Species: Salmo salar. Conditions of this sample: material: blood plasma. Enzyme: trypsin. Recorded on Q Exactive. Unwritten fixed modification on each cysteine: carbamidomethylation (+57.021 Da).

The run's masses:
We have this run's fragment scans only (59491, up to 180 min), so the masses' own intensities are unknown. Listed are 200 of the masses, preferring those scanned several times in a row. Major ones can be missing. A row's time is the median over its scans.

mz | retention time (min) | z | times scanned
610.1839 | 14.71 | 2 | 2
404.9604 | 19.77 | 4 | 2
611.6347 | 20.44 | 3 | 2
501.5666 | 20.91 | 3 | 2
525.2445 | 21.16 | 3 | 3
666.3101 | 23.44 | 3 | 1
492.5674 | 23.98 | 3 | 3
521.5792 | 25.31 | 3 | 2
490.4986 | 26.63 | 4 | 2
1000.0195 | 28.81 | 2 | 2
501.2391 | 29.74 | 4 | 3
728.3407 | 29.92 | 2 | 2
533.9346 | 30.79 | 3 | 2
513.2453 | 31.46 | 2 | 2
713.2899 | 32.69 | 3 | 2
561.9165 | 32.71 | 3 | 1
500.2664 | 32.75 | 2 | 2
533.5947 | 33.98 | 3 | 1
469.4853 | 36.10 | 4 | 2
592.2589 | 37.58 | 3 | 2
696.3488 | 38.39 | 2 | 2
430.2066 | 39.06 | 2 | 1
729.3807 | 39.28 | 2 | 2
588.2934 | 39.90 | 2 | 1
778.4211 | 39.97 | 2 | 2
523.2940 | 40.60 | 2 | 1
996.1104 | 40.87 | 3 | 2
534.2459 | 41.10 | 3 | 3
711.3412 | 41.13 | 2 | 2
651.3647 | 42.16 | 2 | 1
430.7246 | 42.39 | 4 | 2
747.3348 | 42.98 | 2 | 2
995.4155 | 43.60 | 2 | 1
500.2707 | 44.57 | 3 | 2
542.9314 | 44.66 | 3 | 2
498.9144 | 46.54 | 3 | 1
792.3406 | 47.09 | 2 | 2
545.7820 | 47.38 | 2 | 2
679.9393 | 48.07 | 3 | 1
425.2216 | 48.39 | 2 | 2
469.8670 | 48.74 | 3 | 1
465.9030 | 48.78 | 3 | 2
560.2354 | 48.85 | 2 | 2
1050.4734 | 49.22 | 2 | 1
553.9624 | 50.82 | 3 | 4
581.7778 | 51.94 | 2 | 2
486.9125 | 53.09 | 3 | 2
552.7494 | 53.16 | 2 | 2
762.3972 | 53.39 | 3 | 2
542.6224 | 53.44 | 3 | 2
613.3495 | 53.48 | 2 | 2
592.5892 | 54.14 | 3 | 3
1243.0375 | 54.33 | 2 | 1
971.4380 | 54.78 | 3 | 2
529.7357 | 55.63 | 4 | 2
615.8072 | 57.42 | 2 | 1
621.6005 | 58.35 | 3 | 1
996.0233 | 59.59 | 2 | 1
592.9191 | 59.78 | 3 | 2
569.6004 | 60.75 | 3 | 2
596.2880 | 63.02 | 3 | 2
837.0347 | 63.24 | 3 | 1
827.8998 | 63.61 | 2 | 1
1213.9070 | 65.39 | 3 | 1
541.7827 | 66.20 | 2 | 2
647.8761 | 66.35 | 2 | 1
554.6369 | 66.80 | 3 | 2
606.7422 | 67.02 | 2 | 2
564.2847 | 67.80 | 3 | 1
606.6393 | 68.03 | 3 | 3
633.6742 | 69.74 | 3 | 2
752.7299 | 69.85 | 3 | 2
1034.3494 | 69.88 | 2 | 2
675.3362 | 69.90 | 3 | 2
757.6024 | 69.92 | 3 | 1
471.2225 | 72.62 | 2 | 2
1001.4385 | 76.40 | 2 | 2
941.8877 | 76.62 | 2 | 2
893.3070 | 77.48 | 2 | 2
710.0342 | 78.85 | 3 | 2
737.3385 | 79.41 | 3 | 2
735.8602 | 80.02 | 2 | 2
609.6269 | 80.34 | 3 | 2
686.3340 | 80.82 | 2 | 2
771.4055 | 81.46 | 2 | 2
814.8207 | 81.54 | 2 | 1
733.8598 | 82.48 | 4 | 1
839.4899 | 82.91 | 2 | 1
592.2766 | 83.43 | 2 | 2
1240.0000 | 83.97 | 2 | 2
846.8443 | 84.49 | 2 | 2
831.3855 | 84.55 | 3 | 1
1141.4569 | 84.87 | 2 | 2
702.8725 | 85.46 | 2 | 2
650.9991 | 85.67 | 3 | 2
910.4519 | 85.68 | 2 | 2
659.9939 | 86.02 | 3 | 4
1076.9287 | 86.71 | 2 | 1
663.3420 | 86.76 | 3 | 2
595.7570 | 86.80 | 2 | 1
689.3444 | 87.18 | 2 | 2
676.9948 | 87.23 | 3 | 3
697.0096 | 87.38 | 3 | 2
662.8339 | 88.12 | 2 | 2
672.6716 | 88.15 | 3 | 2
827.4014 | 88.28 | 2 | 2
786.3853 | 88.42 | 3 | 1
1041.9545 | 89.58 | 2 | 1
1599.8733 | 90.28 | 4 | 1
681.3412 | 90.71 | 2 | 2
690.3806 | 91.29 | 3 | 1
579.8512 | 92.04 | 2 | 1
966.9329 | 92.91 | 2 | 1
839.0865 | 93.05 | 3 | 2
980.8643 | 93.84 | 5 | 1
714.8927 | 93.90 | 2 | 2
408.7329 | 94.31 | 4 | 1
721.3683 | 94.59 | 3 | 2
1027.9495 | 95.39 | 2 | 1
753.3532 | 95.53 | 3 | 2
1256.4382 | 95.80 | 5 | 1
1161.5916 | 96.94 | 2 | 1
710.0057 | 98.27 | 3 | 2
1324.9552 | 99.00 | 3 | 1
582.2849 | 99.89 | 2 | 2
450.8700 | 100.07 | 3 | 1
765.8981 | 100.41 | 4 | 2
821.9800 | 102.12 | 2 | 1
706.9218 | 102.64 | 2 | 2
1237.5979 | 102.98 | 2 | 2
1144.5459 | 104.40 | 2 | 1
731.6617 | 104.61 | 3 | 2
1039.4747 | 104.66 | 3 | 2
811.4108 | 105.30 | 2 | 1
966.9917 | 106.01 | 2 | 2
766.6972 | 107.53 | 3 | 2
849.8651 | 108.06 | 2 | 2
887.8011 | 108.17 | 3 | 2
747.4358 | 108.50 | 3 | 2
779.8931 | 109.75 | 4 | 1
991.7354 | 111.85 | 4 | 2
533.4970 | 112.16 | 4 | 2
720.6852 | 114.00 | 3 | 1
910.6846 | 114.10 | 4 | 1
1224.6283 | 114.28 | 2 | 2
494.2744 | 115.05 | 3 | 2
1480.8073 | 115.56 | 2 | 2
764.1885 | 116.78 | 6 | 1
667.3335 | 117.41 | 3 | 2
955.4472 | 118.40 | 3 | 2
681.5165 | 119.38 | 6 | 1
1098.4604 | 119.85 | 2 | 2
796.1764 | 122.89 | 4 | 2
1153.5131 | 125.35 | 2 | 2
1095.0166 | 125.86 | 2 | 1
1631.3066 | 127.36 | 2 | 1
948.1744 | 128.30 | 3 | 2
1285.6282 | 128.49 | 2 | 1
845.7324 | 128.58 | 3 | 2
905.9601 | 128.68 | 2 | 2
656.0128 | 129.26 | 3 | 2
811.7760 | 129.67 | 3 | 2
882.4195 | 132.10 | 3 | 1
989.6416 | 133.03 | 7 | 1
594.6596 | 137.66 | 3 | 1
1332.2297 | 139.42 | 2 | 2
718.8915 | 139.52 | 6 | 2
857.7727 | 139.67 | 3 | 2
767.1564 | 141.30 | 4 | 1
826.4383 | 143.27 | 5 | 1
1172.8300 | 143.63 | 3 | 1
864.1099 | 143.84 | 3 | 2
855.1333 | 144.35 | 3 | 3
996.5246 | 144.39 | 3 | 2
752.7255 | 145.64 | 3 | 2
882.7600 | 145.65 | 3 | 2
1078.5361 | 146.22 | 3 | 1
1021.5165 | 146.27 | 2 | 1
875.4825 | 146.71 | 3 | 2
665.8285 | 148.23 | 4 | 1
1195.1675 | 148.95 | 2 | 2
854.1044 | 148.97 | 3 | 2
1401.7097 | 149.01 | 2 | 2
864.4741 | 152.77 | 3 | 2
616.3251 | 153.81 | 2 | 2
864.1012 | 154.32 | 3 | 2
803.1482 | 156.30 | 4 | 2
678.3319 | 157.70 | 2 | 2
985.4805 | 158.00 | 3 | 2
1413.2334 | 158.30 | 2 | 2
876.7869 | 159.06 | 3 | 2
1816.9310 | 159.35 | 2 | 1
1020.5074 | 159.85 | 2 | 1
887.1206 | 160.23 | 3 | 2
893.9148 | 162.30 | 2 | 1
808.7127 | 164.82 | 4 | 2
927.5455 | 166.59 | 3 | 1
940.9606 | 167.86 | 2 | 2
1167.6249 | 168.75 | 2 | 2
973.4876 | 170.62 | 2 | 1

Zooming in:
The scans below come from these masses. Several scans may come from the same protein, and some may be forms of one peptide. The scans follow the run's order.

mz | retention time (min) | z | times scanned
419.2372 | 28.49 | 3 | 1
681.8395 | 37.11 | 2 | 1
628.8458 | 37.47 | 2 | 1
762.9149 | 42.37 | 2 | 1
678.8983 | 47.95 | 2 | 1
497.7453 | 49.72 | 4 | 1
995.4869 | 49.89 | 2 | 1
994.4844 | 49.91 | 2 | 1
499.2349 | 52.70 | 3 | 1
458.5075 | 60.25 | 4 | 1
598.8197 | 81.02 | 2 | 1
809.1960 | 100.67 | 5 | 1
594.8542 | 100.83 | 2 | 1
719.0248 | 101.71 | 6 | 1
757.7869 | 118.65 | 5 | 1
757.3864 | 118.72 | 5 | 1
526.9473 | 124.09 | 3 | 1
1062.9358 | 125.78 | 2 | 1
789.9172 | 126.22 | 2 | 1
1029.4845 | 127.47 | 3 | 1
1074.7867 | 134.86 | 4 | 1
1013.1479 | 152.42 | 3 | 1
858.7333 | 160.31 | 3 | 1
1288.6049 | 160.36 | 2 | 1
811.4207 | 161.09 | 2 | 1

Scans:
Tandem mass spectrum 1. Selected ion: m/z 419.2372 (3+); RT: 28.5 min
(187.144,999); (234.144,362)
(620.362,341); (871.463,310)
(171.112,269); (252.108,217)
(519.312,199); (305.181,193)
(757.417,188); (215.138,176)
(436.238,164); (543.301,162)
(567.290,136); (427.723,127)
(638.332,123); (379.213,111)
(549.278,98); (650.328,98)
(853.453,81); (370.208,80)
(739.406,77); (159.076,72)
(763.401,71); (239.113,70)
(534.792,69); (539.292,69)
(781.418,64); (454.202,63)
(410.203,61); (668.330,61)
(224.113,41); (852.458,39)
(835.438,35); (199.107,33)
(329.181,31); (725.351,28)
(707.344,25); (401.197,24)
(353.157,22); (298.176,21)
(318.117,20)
Proposed peptide: AVTINHTTLASK - near certain, 99%
From: LOW QUALITY PROTEIN: complement C3 (LOC106586139, A0A1S3PMF1)
Assignments:
* 159.076 = internal AS
* 171.112 = b2+
* 187.144 = internal TI-CO
* 215.138 = internal TI
* 224.113 = internal NH-CO
* 234.144 = y2+
* 239.113 = internal HT
* 252.108 = internal NH
* 305.181 = y3+
* 329.181 = internal TIN
* 353.157 = internal NHT
* 370.208 = y7-H2O++
* 379.213 = y7++
* 427.723 = y8-NH3++
* 436.238 = y8++
* 454.202 = internal NHTT
* 519.312 = y5+
* 534.792 = y10-NH3++
* 543.301 = y10++
* 620.362 = y6+
* 739.406 = y7-H2O+
* 757.417 = y7+
* 853.453 = y8-H2O+
* 871.463 = y8+

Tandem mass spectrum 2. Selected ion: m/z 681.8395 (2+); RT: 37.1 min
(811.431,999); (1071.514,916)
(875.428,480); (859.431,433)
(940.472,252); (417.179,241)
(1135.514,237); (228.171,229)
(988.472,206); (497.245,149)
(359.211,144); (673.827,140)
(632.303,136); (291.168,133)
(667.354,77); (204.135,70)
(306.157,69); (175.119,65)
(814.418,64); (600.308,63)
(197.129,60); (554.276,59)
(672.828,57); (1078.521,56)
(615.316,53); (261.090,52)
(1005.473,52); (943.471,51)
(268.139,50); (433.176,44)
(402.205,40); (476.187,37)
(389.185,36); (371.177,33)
Proposed peptide: QRPN[Deamidated]GIFEESGK - very likely, 85% / VKM[Oxidation]EPVVEEMR - long shot, 10%
The fragments do not clearly separate these candidates.
From: LOW QUALITY PROTEIN: complement C3 (LOC106586139, A0A1S3PMF1)
Assignments for the leading candidate:
* 204.135 = y2+
* 268.139 = b2-NH3+
* 291.168 = y3+
* 402.205 = y4-H2O+
* 497.245 = b4+
* 554.276 = b5+
* 667.354 = b6+
* 672.828 = precursor-H2O++
* 814.418 = b7+
* 943.471 = b8+
* 1078.521 = y10+

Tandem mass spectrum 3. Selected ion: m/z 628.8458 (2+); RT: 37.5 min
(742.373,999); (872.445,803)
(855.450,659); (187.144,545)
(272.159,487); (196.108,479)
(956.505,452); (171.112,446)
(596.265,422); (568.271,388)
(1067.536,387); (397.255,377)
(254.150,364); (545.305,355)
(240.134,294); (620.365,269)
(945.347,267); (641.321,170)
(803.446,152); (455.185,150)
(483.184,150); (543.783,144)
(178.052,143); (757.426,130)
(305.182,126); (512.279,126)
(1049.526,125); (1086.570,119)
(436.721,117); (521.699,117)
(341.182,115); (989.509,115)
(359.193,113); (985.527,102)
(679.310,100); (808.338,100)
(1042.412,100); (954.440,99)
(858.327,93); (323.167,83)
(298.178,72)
Compared with scan 1, the neutral mass is about 0.99 Da heavier. Shared peaks include that scan's b2+, y3+, y6+ and y7+. Shifted by that mass, divided by the ion's charge: that scan's y8+ to 872.445, y8++ to 436.721, y10++ to 543.783.
Proposed peptide: AVTIN[Deamidated]HTTLASK - near certain, 99%
From: LOW QUALITY PROTEIN: complement C3 (LOC106586139, A0A1S3PMF1)
Assignments:
* 171.112 = b2+
* 254.150 = b3-H2O+
* 272.159 = b3+
* 305.182 = y3+
* 436.721 = y8++
* 455.185 = internal N[Deamidated]HTT
* 512.279 = b10++
* 543.783 = y10++
* 620.365 = y6+
* 757.426 = y7+
* 872.445 = y8+
* 985.527 = y9+
* 1086.570 = y10+

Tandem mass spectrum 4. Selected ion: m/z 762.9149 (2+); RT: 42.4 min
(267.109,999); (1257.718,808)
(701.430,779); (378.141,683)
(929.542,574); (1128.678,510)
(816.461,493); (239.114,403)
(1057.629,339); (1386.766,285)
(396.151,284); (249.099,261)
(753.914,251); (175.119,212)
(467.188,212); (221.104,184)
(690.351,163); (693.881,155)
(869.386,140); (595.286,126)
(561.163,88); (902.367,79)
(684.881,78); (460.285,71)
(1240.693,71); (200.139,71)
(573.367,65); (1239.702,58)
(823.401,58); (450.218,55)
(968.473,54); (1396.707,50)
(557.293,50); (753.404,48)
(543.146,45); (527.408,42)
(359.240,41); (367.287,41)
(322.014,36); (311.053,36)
Proposed peptide: HEEAKIDQLTLAR at M+1 - near certain, 99%
From: LOW QUALITY PROTEIN: complement C3 (LOC106586139, A0A1S3PMF1)
Assignments:
* 175.119 = y1+
* 200.139 = internal AK
* 239.114 = a2+
* 249.099 = b2-H2O+
* 267.109 = b2+
* 359.240 = y3+
* 378.141 = b3-H2O+
* 396.151 = b3+
* 460.285 = y4+
* 467.188 = b4+
* 573.367 = y5+
* 595.286 = b5+
* 684.881 = y12-H2O++
* 690.351 = b6-H2O+
* 693.881 = y12++
* 701.430 = y6+
* 753.404 = precursor-H2O++
* 816.461 = y7+
* 823.401 = b7+
* 929.542 = y8+
* 1057.629 = y9+
* 1128.678 = y10+
* 1239.702 = y11-H2O+
* 1240.693 = y11-NH3+
* 1257.718 = y11+
* 1386.766 = y12+

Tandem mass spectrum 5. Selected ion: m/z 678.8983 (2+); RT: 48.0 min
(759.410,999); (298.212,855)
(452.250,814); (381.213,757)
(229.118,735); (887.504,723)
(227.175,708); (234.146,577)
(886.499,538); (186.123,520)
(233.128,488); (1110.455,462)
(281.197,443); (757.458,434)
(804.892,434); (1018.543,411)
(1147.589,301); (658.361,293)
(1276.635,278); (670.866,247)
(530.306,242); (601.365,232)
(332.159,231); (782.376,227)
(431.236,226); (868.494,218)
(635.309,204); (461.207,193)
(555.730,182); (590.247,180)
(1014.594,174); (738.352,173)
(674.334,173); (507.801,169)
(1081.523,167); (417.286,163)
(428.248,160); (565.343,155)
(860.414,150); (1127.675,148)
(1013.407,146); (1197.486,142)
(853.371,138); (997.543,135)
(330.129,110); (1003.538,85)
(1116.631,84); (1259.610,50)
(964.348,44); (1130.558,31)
Proposed peptide: VELKEGVGNAVLK at M+1 - near certain, 99%
From: LOW QUALITY PROTEIN: complement C3 (LOC106586139, A0A1S3PMF1)
Assignments:
* 229.118 = b2+
* 507.801 = y10++
* 601.365 = y6+
* 757.458 = y8+
* 868.494 = y9-H2O+
* 886.499 = y9+
* 887.504 = y9+ 13C
* 1014.594 = y10+
* 1127.675 = y11+

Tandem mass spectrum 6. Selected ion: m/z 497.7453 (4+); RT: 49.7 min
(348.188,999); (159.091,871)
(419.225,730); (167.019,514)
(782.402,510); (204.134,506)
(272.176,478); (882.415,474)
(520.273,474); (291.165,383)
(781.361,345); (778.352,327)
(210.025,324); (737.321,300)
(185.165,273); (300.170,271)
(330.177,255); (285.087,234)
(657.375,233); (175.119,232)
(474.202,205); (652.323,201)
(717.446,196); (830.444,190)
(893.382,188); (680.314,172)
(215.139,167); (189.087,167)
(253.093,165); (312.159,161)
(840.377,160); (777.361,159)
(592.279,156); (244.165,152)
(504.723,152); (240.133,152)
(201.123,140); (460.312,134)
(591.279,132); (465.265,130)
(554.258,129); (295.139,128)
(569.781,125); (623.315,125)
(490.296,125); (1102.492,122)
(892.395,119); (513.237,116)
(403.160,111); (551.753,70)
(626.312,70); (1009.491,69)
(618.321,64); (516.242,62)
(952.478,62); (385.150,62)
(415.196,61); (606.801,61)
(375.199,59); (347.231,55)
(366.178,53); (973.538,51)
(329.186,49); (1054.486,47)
Proposed peptide: IWDTIEKHDIGCTAGSGK - near certain, 99%
From: LOW QUALITY PROTEIN: complement C3 (LOC106586139, A0A1S3PMF1)
Assignments:
* 159.091 = immonium W
* 204.134 = y2+
* 215.139 = internal TI
* 253.093 = internal HD
* 272.176 = a2+
* 291.165 = y3+
* 300.170 = b2+
* 330.177 = y4-H2O+
* 348.188 = y4+
* 366.178 = internal HDI
* 385.150 = internal WDT-H2O
* 403.160 = internal WDT
* 415.196 = b3+
* 419.225 = y5+
* 516.242 = b4+
* 520.273 = y6+
* 551.753 = y11++
* 569.781 = b9++
* 606.801 = y12-H2O++
* 626.312 = b10++
* 680.314 = y7+
* 737.321 = y8+
* 1102.492 = y11+

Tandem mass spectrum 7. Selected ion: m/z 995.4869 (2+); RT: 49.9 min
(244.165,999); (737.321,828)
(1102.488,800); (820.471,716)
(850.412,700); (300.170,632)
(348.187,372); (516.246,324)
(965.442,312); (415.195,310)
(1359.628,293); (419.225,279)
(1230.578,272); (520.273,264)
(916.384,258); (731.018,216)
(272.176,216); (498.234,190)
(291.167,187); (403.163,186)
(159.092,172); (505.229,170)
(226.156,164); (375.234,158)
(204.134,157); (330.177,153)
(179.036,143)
Proposed peptide: IWDTIEKHDIGCTAGSGK at M+2 - near certain, 99%
From: LOW QUALITY PROTEIN: complement C3 (LOC106586139, A0A1S3PMF1)
Assignments:
* 159.092 = immonium W
* 204.134 = y2+
* 272.176 = a2+
* 291.167 = y3+
* 300.170 = b2+
* 330.177 = y4-H2O+
* 348.187 = y4+
* 403.163 = internal WDT
* 415.195 = b3+
* 419.225 = y5+
* 498.234 = b4-H2O+
* 516.246 = b4+
* 520.273 = y6+
* 737.321 = y8+
* 850.412 = y9+
* 965.442 = y10+
* 1102.488 = y11+
* 1230.578 = y12+
* 1359.628 = y13+

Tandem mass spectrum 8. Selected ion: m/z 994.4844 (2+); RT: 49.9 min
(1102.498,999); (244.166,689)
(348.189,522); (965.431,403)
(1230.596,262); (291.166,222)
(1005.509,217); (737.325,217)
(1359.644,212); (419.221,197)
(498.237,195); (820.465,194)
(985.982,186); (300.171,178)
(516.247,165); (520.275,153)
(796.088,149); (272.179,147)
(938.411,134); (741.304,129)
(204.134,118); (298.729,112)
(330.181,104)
Same neutral mass as scan 6, in a different charge state and at about the same time. Shared peaks include scan 6's b4+, y2+, y3+, y4+, y5+, y6+, y8+ and y11+.
Proposed peptide: IWDTIEKHDIGCTAGSGK - near certain, 99%
From: LOW QUALITY PROTEIN: complement C3 (LOC106586139, A0A1S3PMF1)
Assignments:
* 204.134 = y2+
* 272.179 = a2+
* 291.166 = y3+
* 300.171 = b2+
* 330.181 = y4-H2O+
* 348.189 = y4+
* 419.221 = y5+
* 498.237 = b4-H2O+
* 516.247 = b4+
* 520.275 = y6+
* 737.325 = y8+
* 965.431 = y10+
* 985.982 = precursor-NH3++
* 1005.509 = b8-H2O+
* 1102.498 = y11+
* 1230.596 = y12+
* 1359.644 = y13+

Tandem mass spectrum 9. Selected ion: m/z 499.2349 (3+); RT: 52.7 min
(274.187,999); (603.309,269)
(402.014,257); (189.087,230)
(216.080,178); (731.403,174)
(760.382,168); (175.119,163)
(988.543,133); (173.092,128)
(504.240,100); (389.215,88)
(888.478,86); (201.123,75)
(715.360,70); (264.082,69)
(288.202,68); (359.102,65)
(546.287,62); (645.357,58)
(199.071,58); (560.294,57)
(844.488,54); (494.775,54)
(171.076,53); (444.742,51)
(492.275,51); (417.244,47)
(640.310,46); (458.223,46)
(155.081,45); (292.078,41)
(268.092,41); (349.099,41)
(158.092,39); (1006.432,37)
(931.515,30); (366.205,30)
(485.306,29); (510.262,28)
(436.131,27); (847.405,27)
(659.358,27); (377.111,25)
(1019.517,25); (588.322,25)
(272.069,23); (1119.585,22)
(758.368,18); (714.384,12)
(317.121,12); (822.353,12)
Proposed peptide: DTCMGSLKVDDVR - near certain, 99%
From: LOW QUALITY PROTEIN: complement C3 (LOC106586139, A0A1S3PMF1)
Assignments:
* 158.092 = y1-NH3+
* 175.119 = y1+
* 189.087 = a2+
* 199.071 = b2-H2O+
* 201.123 = internal SL
* 264.082 = internal CM-CO
* 274.187 = y2+
* 292.078 = internal CM
* 349.099 = internal CMG
* 359.102 = b3-H2O+
* 366.205 = y6++
* 377.111 = b3+
* 389.215 = y3+
* 436.131 = internal CMGS
* 458.223 = internal KVDD
* 494.775 = y9++
* 504.240 = y4+
* 560.294 = y10++
* 603.309 = y5+
* 640.310 = y11++
* 714.384 = y6-NH3+
* 731.403 = y6+
* 844.488 = y7+
* 931.515 = y8+
* 988.543 = y9+
* 1119.585 = y10+

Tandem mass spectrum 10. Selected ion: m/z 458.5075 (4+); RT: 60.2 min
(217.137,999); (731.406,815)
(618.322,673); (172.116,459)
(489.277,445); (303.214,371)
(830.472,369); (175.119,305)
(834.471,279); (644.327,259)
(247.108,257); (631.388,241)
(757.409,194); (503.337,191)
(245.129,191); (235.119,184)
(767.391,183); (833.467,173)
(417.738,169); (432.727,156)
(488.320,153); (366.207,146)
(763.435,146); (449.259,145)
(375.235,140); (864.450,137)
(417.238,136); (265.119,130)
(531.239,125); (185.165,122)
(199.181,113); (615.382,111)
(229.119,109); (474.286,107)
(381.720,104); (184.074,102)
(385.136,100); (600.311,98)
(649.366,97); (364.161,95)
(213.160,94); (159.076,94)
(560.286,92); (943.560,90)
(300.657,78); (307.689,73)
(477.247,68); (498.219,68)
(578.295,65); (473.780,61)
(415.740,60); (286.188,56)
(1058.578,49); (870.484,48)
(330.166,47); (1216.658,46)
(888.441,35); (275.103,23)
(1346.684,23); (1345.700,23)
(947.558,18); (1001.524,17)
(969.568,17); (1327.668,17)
Proposed peptide: MIIKEGTDIVLEGEKR - near certain, 99%
From: LOW QUALITY PROTEIN: complement C3 (LOC106586139, A0A1S3PMF1)
Assignments:
* 159.076 = internal GT
* 175.119 = y1+
* 185.165 = internal IV-CO
* 213.160 = internal IV
* 217.137 = a2+
* 229.119 = internal DI
* 245.129 = b2+
* 286.188 = y2-NH3+
* 300.657 = y5-H2O++
* 303.214 = y2+
* 330.166 = internal TDI
* 366.207 = y6++
* 415.740 = y7++
* 489.277 = y4+
* 600.311 = y5-H2O+
* 618.322 = y5+
* 731.406 = y6+
* 830.472 = y7+
* 888.441 = b8+
* 943.560 = y8+
* 1001.524 = b9+
* 1058.578 = y9+
* 1216.658 = y11+
* 1327.668 = y12-H2O+
* 1345.700 = y12+

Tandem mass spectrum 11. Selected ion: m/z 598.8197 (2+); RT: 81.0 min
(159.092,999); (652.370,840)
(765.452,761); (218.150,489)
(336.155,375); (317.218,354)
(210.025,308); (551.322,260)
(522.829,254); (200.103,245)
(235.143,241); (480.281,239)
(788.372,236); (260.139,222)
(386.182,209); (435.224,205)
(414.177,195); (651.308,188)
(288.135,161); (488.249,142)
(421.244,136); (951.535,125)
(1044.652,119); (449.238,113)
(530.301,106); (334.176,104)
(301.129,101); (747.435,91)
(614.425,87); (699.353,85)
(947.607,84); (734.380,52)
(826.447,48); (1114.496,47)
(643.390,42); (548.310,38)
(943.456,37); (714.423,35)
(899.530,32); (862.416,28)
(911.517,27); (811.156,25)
Proposed peptide: SGTWLTAYVAK - near certain, 99%
From: LOW QUALITY PROTEIN: complement C3 (LOC106586139, A0A1S3PMF1)
Assignments:
* 159.092 = immonium W
* 218.150 = y2+
* 260.139 = internal TW-CO
* 288.135 = internal TW
* 317.218 = y3+
* 334.176 = internal AYV
* 336.155 = internal TAY
* 414.177 = b4-H2O+
* 435.224 = internal TAYV
* 449.238 = internal LTAY
* 480.281 = y4+
* 551.322 = y5+
* 652.370 = y6+
* 699.353 = b7-H2O+
* 747.435 = y7-H2O+
* 765.452 = y7+
* 862.416 = b8-H2O+
* 951.535 = y8+

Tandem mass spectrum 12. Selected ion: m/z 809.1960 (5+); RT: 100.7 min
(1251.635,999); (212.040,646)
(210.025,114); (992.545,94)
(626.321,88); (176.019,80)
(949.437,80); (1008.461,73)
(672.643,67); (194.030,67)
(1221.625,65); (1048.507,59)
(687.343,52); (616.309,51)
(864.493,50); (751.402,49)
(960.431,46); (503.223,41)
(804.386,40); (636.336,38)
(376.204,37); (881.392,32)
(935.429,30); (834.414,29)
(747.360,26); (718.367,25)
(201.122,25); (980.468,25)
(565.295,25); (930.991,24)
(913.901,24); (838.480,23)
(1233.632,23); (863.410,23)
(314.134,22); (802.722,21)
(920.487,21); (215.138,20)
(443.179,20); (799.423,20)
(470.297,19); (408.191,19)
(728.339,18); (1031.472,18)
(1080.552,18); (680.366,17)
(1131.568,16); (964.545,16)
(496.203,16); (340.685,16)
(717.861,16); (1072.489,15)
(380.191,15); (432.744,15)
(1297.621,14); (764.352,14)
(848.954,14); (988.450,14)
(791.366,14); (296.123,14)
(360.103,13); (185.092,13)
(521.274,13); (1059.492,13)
Proposed peptide: DIKIPEGPDFFDEDYTGNQYVYLHAQFPSHKLEK at M+1 - toss-up, 50% / DIKIPEGPDFFDEDYTGN[Deamidated]QYVYLHAQFPSHKLEK - long shot, 10% / something else - toss-up, 40%
Either deamidation, or the instrument picked a heavier isotope.
From: LOW QUALITY PROTEIN: complement C3 (LOC106586139, A0A1S3PMF1), if the peptide is right
Assignments for the leading candidate:
* 201.122 = a2+
* 470.297 = b4+
* 799.423 = y13++
* 838.480 = y7+
* 848.954 = y14++

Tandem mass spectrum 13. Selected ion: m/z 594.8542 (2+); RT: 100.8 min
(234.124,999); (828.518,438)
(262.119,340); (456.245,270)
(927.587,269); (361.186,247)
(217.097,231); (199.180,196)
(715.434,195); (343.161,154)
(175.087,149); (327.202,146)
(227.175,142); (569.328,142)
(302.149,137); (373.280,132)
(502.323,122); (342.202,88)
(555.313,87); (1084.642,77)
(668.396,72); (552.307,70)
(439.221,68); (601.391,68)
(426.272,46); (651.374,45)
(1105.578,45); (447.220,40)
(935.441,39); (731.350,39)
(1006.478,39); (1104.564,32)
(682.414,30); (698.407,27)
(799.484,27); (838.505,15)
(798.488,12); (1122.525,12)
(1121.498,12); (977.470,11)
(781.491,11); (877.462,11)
Proposed peptide: NFVLNVELIK - near certain, 99%
From: LOW QUALITY PROTEIN: complement C3 (LOC106586139, A0A1S3PMF1)
Assignments:
* 199.180 = internal LI-CO
* 227.175 = internal LI
* 234.124 = a2+
* 262.119 = b2+
* 327.202 = internal VLN
* 342.202 = internal VEL
* 343.161 = internal NVE
* 361.186 = b3+
* 373.280 = y3+
* 426.272 = internal VLNV
* 456.245 = internal LNVE
* 502.323 = y4+
* 601.391 = y5+
* 698.407 = y6-NH3+
* 715.434 = y6+
* 828.518 = y7+
* 927.587 = y8+

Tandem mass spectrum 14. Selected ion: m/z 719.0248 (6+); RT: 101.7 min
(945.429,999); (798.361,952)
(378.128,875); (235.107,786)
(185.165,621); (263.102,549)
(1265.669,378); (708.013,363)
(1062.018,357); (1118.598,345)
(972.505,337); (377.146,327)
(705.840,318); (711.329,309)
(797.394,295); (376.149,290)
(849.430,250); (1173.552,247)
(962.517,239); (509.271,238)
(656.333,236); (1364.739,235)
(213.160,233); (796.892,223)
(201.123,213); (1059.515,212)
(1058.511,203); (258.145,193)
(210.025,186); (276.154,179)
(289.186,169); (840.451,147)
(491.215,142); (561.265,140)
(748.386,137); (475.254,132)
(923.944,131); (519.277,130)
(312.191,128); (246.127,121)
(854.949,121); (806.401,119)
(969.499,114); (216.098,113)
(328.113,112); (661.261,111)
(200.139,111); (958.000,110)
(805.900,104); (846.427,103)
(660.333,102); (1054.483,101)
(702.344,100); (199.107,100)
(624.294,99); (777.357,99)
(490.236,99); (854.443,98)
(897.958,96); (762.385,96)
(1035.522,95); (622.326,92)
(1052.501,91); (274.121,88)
Proposed peptide: TPLYFKPGMPYDISVYVTNPDDSPAKDIDVEALHKDEK at M+1 - very likely, 85% / something else - long shot, 15%
From: LOW QUALITY PROTEIN: complement C3 (LOC106586139, A0A1S3PMF1)
Assignments:
* 199.107 = b2+
* 258.145 = y2-H2O+
* 276.154 = y2+
* 312.191 = b3+
* 328.113 = internal PDD
* 376.149 = internal PYD
* 475.254 = b4+
* 509.271 = b9-H2O++
* 519.277 = y4+
* 622.326 = b5+
* 656.333 = y5+
* 661.261 = internal PGMPYD
* 705.840 = b12++
* 708.013 = y19+++
* 762.385 = b13++
* 796.892 = b14-H2O++
* 797.394 = b14-NH3++
* 805.900 = b14++
* 806.401 = b14++ 13C
* 840.451 = y7+
* 846.427 = b15-H2O++
* 854.443 = y15++
* 854.949 = y15++ 13C
* 897.958 = y16++
* 969.499 = y8+
* 1035.522 = b9+
* 1052.501 = y19-H2O++
* 1059.515 = y28+++

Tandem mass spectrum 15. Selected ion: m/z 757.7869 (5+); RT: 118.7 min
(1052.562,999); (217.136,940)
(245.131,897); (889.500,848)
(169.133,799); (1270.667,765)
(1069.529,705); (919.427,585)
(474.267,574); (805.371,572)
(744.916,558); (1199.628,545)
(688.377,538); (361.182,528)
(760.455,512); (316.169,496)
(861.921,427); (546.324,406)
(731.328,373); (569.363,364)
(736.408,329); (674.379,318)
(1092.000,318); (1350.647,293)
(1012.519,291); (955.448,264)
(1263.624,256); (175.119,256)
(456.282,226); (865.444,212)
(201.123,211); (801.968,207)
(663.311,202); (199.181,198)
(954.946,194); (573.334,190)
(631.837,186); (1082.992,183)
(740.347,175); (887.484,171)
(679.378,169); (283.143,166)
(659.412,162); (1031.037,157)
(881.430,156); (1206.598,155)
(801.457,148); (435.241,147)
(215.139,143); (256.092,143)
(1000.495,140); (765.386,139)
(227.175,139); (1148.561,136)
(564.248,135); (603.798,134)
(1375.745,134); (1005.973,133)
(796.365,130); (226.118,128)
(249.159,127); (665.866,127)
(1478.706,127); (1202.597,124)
Proposed peptide: KVLDLKEGESYLLIGDTADLMQSGHGFEYVLGER at M+2 - near certain, 99%
From: LOW QUALITY PROTEIN: complement C3 (LOC106586139, A0A1S3PMF1)
Assignments:
* 175.119 = y1+
* 199.181 = internal LL-CO
* 217.136 = internal LM-CO
* 227.175 = internal LL
* 245.131 = internal LM
* 361.182 = y3+
* 456.282 = b4+
* 474.267 = y4+
* 569.363 = b5+
* 573.334 = y5+
* 603.798 = y10++
* 631.837 = b11++
* 679.378 = b12-H2O++
* 688.377 = b12++
* 731.328 = y13-NH3++
* 736.408 = y6+
* 744.916 = b13++
* 796.365 = y14-H2O++
* 801.457 = b14++
* 805.371 = y14++
* 861.921 = y15++
* 865.444 = y7+
* 887.484 = b16++
* 919.427 = y16++
* 954.946 = y17++
* 955.448 = y17++ 13C
* 1012.519 = y8+
* 1031.037 = b19++
* 1069.529 = y9+
* 1082.992 = y20-NH3++
* 1206.598 = y10+
* 1263.624 = y11+
* 1350.647 = y12+
* 1375.745 = b12+
* 1478.706 = y13+

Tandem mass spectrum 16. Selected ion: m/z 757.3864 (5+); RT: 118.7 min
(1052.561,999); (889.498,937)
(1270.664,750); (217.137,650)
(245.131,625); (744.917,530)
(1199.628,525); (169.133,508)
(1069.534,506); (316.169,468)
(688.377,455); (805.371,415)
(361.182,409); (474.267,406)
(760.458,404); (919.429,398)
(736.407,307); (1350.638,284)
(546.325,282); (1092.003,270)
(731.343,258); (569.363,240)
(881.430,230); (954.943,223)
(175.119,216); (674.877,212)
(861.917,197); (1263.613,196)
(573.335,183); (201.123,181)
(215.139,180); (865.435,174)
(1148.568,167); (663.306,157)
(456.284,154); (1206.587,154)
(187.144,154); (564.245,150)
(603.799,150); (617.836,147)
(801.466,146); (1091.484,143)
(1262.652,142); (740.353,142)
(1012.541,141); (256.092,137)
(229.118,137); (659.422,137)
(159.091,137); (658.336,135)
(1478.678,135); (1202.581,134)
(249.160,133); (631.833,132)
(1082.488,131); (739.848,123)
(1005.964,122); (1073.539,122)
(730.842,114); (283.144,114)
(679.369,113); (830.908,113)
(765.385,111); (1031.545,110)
Proposed peptide: KVLDLKEGESYLLIGDTADLMQSGHGFEYVLGER - near certain, 99%
From: LOW QUALITY PROTEIN: complement C3 (LOC106586139, A0A1S3PMF1)
Assignments:
* 175.119 = y1+
* 201.123 = internal LD-CO
* 217.137 = internal LM-CO
* 229.118 = internal LD
* 245.131 = internal LM
* 361.182 = y3+
* 456.284 = b4+
* 474.267 = y4+
* 569.363 = b5+
* 573.335 = y5+
* 603.799 = y10++
* 631.833 = b11++
* 679.369 = b12-H2O++
* 688.377 = b12++
* 730.842 = y13-H2O++
* 731.343 = y13-NH3++
* 736.407 = y6+
* 739.848 = y13++
* 740.353 = y13++ 13C
* 744.917 = b13++
* 801.466 = b14++
* 805.371 = y14++
* 861.917 = y15++
* 865.435 = y7+
* 919.429 = y16++
* 954.943 = y17++
* 1069.534 = y9+
* 1082.488 = y20-H2O++
* 1091.484 = y20++
* 1206.587 = y10+
* 1262.652 = b11+
* 1263.613 = y11+
* 1350.638 = y12+
* 1478.678 = y13+

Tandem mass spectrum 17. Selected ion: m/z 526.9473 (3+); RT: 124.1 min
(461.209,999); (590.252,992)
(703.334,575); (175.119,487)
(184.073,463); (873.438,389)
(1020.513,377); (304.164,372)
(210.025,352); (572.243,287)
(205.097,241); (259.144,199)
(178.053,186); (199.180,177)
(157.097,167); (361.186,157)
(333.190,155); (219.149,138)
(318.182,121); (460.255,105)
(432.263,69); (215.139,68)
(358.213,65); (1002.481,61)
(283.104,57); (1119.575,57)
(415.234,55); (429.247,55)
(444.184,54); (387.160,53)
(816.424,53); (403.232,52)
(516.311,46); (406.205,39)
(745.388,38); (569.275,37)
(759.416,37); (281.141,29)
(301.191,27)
Proposed peptide: GVGFVVFGLIEGNDR - near certain, 99%
From: LOW QUALITY PROTEIN: complement C3 (LOC106586139, A0A1S3PMF1)
Assignments:
* 157.097 = b2+
* 175.119 = y1+
* 205.097 = internal GF
* 304.164 = internal VGF
* 318.182 = internal FGL
* 333.190 = a4+
* 361.186 = b4+
* 387.160 = y3-NH3+
* 403.232 = internal VGFV
* 432.263 = a5+
* 444.184 = y4-NH3+
* 460.255 = b5+
* 461.209 = y4+
* 572.243 = y5-H2O+
* 590.252 = y5+
* 703.334 = y6+
* 816.424 = y7+
* 873.438 = y8+
* 1020.513 = y9+
* 1119.575 = y10+

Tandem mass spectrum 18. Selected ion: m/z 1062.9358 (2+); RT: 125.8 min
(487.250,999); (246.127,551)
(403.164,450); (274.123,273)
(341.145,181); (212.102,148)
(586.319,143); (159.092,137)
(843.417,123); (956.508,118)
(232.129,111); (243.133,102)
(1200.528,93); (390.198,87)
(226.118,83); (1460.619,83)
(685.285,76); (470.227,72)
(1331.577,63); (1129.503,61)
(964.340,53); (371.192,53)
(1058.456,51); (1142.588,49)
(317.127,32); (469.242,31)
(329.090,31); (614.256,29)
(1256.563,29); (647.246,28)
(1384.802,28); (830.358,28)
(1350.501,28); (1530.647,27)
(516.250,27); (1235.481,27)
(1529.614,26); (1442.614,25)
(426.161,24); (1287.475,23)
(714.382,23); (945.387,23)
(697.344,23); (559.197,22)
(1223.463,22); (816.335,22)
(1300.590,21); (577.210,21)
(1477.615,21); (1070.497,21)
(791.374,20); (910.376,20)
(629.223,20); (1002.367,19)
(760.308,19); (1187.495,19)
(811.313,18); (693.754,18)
Proposed peptide: CLEIDDFVHAMESEGCVN - very likely, 90%
From: LOW QUALITY PROTEIN: complement C3 (LOC106586139, A0A1S3PMF1)
Assignments:
* 232.129 = y2+
* 246.127 = a2+
* 274.123 = b2+
* 317.127 = internal GCV
* 403.164 = b3+
* 516.250 = b4+
* 647.246 = y6-H2O+
* 1129.503 = b9+
* 1200.528 = b10+
* 1331.577 = b11+
* 1442.614 = b12-H2O+
* 1460.619 = b12+

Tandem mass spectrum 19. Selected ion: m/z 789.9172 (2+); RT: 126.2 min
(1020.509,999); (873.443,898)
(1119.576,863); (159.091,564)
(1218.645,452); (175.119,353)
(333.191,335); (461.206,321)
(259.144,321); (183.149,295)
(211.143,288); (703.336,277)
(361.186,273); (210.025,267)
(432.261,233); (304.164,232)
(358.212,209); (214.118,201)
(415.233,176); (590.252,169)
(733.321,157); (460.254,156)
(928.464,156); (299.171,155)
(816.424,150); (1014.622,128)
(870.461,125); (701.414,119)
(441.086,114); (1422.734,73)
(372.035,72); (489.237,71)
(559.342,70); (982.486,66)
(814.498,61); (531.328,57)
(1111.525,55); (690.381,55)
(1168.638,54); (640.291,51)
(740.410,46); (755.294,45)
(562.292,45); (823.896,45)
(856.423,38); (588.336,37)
Same neutral mass as scan 17, in a different charge state, but 2 min later. The peaks in common include scan 17's y1+, y4+, y5+, y6+, y7+, y8+, y9+ and y10+.
Proposed peptide: GVGFVVFGLIEGNDR - near certain, 99%
From: LOW QUALITY PROTEIN: complement C3 (LOC106586139, A0A1S3PMF1)
Assignments:
* 175.119 = y1+
* 214.118 = b3+
* 304.164 = internal VGF
* 333.191 = a4+
* 361.186 = b4+
* 432.261 = a5+
* 460.254 = b5+
* 461.206 = y4+
* 590.252 = y5+
* 703.336 = y6+
* 816.424 = y7+
* 873.443 = y8+
* 1020.509 = y9+
* 1119.576 = y10+
* 1218.645 = y11+
* 1422.734 = y13+

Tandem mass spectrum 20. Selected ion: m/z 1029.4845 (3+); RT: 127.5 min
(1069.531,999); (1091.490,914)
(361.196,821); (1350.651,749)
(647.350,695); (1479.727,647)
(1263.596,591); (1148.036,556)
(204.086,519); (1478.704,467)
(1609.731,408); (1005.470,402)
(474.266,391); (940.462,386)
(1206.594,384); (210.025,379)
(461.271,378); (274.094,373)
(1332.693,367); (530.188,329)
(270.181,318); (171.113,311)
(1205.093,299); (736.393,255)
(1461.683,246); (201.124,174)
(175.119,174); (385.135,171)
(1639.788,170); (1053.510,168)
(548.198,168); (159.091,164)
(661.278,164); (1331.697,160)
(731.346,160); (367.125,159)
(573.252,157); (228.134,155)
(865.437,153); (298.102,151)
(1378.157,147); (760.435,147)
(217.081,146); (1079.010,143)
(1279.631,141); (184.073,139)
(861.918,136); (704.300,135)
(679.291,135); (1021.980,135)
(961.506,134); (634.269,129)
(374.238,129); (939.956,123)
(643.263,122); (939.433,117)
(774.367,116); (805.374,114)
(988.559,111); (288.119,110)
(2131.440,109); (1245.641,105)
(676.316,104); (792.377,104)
Compared with scan 16, this peptide measures about 696.46 Da lighter. Shared peaks include scan 16's y9+, y10+, y11+, y12+, y13+, y14++, y15++ and y20++.
Proposed peptide: EGESYLLIGDTADLMQSGHGFEYVLGER - near certain, 99%
From: LOW QUALITY PROTEIN: complement C3 (LOC106586139, A0A1S3PMF1)
Assignments:
* 171.113 = internal IG
* 175.119 = y1+
* 217.081 = internal ES
* 270.181 = internal VLG
* 288.119 = a3+
* 298.102 = b3-H2O+
* 385.135 = b4-H2O+
* 474.266 = y4+
* 548.198 = b5-H2O+
* 661.278 = b6-H2O+
* 679.291 = b6+
* 731.346 = y13-NH3++
* 736.393 = y6+
* 774.367 = b7-H2O+
* 792.377 = b7+
* 805.374 = y14++
* 861.918 = y15++
* 865.437 = y7+
* 1005.470 = y18++
* 1069.531 = y9+
* 1091.490 = y20++
* 1148.036 = y21++
* 1206.594 = y10+
* 1263.596 = y11+
* 1350.651 = y12+
* 1461.683 = y13-NH3+
* 1478.704 = y13+
* 1609.731 = y14+

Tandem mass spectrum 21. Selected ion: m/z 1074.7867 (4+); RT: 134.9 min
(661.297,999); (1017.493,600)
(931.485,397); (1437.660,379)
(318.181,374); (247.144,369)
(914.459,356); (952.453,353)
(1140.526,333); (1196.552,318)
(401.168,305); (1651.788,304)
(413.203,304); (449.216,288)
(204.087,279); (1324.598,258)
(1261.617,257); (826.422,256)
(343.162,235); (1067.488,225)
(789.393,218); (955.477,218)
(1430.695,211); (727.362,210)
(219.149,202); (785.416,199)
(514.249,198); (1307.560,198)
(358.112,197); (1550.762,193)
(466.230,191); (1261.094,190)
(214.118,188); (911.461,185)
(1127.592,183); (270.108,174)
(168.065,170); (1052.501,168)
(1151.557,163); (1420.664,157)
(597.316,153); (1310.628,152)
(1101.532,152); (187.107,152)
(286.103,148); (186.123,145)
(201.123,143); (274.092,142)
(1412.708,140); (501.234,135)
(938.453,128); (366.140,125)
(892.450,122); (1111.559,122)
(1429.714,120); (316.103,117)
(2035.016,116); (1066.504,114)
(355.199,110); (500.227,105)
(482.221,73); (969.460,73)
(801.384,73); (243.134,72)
Proposed peptide: VFALNSGLEPVTDSINVEIM[Oxidation]NPDGITLLQEDYKPDNGMK at M+3 - likely, 65% / VFALNSGLEP[Oxidation]VTDSINVEIMNPDGITLLQEDYKPDNGMK at M+3 - long shot, 20% / something else - long shot, 15%
The doubt is over which residue is modified.
From: LOW QUALITY PROTEIN: complement C3 (LOC106586139, A0A1S3PMF1), if the peptide is right
Assignments for the leading candidate:
* 186.123 = internal NV-CO
* 201.123 = internal VT
* 214.118 = internal NV
* 219.149 = a2+
* 243.134 = internal LE
* 247.144 = b2+
* 270.108 = internal PDG
* 318.181 = b3+
* 343.162 = internal NVE
* 413.203 = internal PVTD
* 449.216 = y4+
* 661.297 = y6+
* 785.416 = b8-NH3+
* 789.393 = y7+
* 911.461 = y16++
* 914.459 = b9-NH3+
* 931.485 = b9+
* 952.453 = y8+
* 1017.493 = y18++
* 1067.488 = y9+
* 1127.592 = b11+
* 1307.560 = y11-NH3+
* 1324.598 = y11+
* 1412.708 = b14-H2O+
* 1420.664 = y12-NH3+
* 1430.695 = b14+
* 1437.660 = y12+
* 1550.762 = y13+
* 1651.788 = y14+

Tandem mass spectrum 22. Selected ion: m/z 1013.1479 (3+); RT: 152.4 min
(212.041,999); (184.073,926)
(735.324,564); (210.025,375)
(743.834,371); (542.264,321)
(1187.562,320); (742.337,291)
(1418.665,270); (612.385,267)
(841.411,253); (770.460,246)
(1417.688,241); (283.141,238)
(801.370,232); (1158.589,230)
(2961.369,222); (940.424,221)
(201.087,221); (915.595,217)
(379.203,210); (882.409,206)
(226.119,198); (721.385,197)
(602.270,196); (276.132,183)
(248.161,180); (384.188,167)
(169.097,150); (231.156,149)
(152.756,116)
Proposed peptide: QGFKGGDYSYTQATIMVFQAVAEYMTK at M+3 - likely, 65% / QGFKGGDYSYTQ[Deamidated]ATIMVFQAVAEYMTK at M+2 - long shot, 20% / something else - long shot, 15%
Either deamidation, or the instrument picked a heavier isotope.
From: LOW QUALITY PROTEIN: complement C3 (LOC106586139, A0A1S3PMF1)
Assignments for the leading candidate:
* 248.161 = y2+
* 379.203 = y3+
* 542.264 = y4+
* 742.337 = y6+
* 743.834 = b14-H2O++
* 841.411 = y7+
* 940.424 = b9+
* 1187.562 = y10+
* 1417.688 = y12+

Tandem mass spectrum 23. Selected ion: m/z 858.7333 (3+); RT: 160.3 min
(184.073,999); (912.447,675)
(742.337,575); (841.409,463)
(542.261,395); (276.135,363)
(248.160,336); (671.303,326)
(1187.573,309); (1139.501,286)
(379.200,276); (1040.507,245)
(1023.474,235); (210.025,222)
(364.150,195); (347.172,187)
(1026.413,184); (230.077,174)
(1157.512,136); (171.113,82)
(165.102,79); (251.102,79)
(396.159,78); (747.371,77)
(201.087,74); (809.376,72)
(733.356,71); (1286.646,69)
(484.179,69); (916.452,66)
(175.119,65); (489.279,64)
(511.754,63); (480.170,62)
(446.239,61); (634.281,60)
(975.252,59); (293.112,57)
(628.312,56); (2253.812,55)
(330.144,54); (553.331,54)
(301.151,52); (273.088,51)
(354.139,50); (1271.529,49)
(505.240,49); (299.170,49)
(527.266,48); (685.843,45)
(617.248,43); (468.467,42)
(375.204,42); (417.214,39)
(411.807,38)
Proposed peptide: GGDYSYTQATIMVFQAVAEYMTK - near certain, 99%
From: LOW QUALITY PROTEIN: complement C3 (LOC106586139, A0A1S3PMF1)
Assignments:
* 171.113 = internal AV
* 201.087 = internal AE
* 230.077 = b3+
* 248.160 = y2+
* 251.102 = internal YS
* 276.135 = internal FQ
* 293.112 = internal EY
* 299.170 = internal QAV
* 301.151 = internal TQA
* 347.172 = internal FQA
* 364.150 = internal AEY
* 375.204 = internal VFQ
* 379.200 = y3+
* 396.159 = internal YMT
* 417.214 = internal ATIM
* 446.239 = internal VFQA
* 480.170 = b5+
* 511.754 = y9-H2O++
* 542.261 = y4+
* 671.303 = y5+
* 742.337 = y6+
* 841.409 = y7+
* 912.447 = y8+
* 1023.474 = y9-NH3+
* 1026.413 = b10-H2O+
* 1040.507 = y9+
* 1139.501 = b11-H2O+
* 1157.512 = b11+
* 1187.573 = y10+
* 1271.529 = b12-NH3+
* 1286.646 = y11+

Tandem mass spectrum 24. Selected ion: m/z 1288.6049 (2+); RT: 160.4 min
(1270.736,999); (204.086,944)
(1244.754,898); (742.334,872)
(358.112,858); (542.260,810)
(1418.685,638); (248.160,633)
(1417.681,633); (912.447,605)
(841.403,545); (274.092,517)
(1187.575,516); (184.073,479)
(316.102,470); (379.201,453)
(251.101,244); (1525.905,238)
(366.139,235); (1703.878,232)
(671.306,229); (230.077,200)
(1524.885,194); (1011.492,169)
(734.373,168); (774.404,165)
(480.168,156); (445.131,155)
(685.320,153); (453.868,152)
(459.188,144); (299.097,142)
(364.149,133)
Proposed peptide: GGDYSYTQATIMVFQAVAEYMTK at M+2 - near certain, 98%
From: LOW QUALITY PROTEIN: complement C3 (LOC106586139, A0A1S3PMF1)
Assignments:
* 230.077 = b3+
* 248.160 = y2+
* 251.101 = internal YS
* 364.149 = internal AEY
* 379.201 = y3+
* 480.168 = b5+
* 542.260 = y4+
* 671.306 = y5+
* 742.334 = y6+
* 841.403 = y7+
* 912.447 = y8+
* 1187.575 = y10+
* 1417.681 = y12+
* 1418.685 = y12+ 13C

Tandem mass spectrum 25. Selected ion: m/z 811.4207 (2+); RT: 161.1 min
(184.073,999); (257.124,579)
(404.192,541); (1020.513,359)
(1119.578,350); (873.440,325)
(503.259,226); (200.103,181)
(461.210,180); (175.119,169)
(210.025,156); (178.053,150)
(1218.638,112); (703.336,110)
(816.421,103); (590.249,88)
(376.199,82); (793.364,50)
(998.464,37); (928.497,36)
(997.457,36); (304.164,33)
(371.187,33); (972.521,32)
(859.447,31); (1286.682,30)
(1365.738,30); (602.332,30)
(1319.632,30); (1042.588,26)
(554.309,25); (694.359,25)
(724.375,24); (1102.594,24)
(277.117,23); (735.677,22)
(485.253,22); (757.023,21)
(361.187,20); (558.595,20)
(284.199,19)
Relative to scan 17, this peptide measures about 43.01 Da heavier. Shared peaks include scan 17's y1+, y4+, y5+, y6+, y7+, y8+, y9+ and y10+. Shifted by that mass: that scan's b2+ to 200.103, b4+ to 404.192, b5+ to 503.259.
Proposed peptide: [Carbamyl]-GVGFVVFGLIEGNDR - very likely, 85% / something else - long shot, 15%
From: LOW QUALITY PROTEIN: complement C3 (LOC106586139, A0A1S3PMF1)
Assignments:
* 175.119 = y1+
* 200.103 = b2+
* 257.124 = b3+
* 304.164 = internal VGF
* 376.199 = a4+
* 404.192 = b4+
* 461.210 = y4+
* 485.253 = b5-H2O+
* 503.259 = b5+
* 590.249 = y5+
* 602.332 = b6+
* 703.336 = y6+
* 816.421 = y7+
* 873.440 = y8+
* 1020.513 = y9+
* 1119.578 = y10+
* 1218.638 = b12+

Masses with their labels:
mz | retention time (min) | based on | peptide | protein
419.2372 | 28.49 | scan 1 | AVTINHTTLASK | LOW QUALITY PROTEIN: complement C3 (A0A1S3PMF1)
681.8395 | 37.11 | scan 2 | QRPN[Deamidated]GIFEESGK | LOW QUALITY PROTEIN: complement C3 (A0A1S3PMF1)
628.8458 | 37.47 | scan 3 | AVTIN[Deamidated]HTTLASK | LOW QUALITY PROTEIN: complement C3 (A0A1S3PMF1)
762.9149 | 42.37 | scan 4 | HEEAKIDQLTLAR at M+1 | LOW QUALITY PROTEIN: complement C3 (A0A1S3PMF1)
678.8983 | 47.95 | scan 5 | VELKEGVGNAVLK at M+1 | LOW QUALITY PROTEIN: complement C3 (A0A1S3PMF1)
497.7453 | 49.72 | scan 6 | IWDTIEKHDIGCTAGSGK | LOW QUALITY PROTEIN: complement C3 (A0A1S3PMF1)
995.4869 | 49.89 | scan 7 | IWDTIEKHDIGCTAGSGK at M+2 | LOW QUALITY PROTEIN: complement C3 (A0A1S3PMF1)
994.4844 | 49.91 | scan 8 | IWDTIEKHDIGCTAGSGK | LOW QUALITY PROTEIN: complement C3 (A0A1S3PMF1)
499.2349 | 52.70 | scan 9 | DTCMGSLKVDDVR | LOW QUALITY PROTEIN: complement C3 (A0A1S3PMF1)
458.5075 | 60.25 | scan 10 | MIIKEGTDIVLEGEKR | LOW QUALITY PROTEIN: complement C3 (A0A1S3PMF1)
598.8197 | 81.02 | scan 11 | SGTWLTAYVAK | LOW QUALITY PROTEIN: complement C3 (A0A1S3PMF1)
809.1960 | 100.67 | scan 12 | DIKIPEGPDFFDEDYTGNQYVYLHAQFPSHKLEK at M+1 (only a guess) | LOW QUALITY PROTEIN: complement C3 (A0A1S3PMF1), if the peptide is right
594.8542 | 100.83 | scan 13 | NFVLNVELIK | LOW QUALITY PROTEIN: complement C3 (A0A1S3PMF1)
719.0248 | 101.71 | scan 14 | TPLYFKPGMPYDISVYVTNPDDSPAKDIDVEALHKDEK at M+1 | LOW QUALITY PROTEIN: complement C3 (A0A1S3PMF1)
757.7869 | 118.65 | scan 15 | KVLDLKEGESYLLIGDTADLMQSGHGFEYVLGER at M+2 | LOW QUALITY PROTEIN: complement C3 (A0A1S3PMF1)
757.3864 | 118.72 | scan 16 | KVLDLKEGESYLLIGDTADLMQSGHGFEYVLGER | LOW QUALITY PROTEIN: complement C3 (A0A1S3PMF1)
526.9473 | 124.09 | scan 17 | GVGFVVFGLIEGNDR | LOW QUALITY PROTEIN: complement C3 (A0A1S3PMF1)
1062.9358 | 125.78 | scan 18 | CLEIDDFVHAMESEGCVN | LOW QUALITY PROTEIN: complement C3 (A0A1S3PMF1)
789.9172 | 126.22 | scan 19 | GVGFVVFGLIEGNDR | LOW QUALITY PROTEIN: complement C3 (A0A1S3PMF1)
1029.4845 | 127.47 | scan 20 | EGESYLLIGDTADLMQSGHGFEYVLGER | LOW QUALITY PROTEIN: complement C3 (A0A1S3PMF1)
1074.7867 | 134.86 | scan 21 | VFALNSGLEPVTDSINVEIM[Oxidation]NPDGITLLQEDYKPDNGMK at M+3 (uncertain) | LOW QUALITY PROTEIN: complement C3 (A0A1S3PMF1), if the peptide is right
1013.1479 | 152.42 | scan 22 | QGFKGGDYSYTQATIMVFQAVAEYMTK at M+3 (uncertain) | LOW QUALITY PROTEIN: complement C3 (A0A1S3PMF1)
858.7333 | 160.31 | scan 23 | GGDYSYTQATIMVFQAVAEYMTK | LOW QUALITY PROTEIN: complement C3 (A0A1S3PMF1)
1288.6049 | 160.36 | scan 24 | GGDYSYTQATIMVFQAVAEYMTK at M+2 | LOW QUALITY PROTEIN: complement C3 (A0A1S3PMF1)
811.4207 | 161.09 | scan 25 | [Carbamyl]-GVGFVVFGLIEGNDR | LOW QUALITY PROTEIN: complement C3 (A0A1S3PMF1)

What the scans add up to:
- Scans 1, 2, 3, 4, 5, 6, 7, 8, 9, 10, 11, 13, 14, 15, 16, 17, 18, 19, 20, 22, 23, 24 and 25: 16 peptides of LOW QUALITY PROTEIN: complement C3 (LOC106586139, A0A1S3PMF1). These scans cover residues 265-279, 289-301, 356-393, 550-562, 608-625, 663-674, 724-736, 1060-1070, 1098-1109, 1246-1272, 1348-1357, 1552-1567, 1577-1610 and 1632-1649 of its 1649 residues. Scans 12 and 21 may belong here too.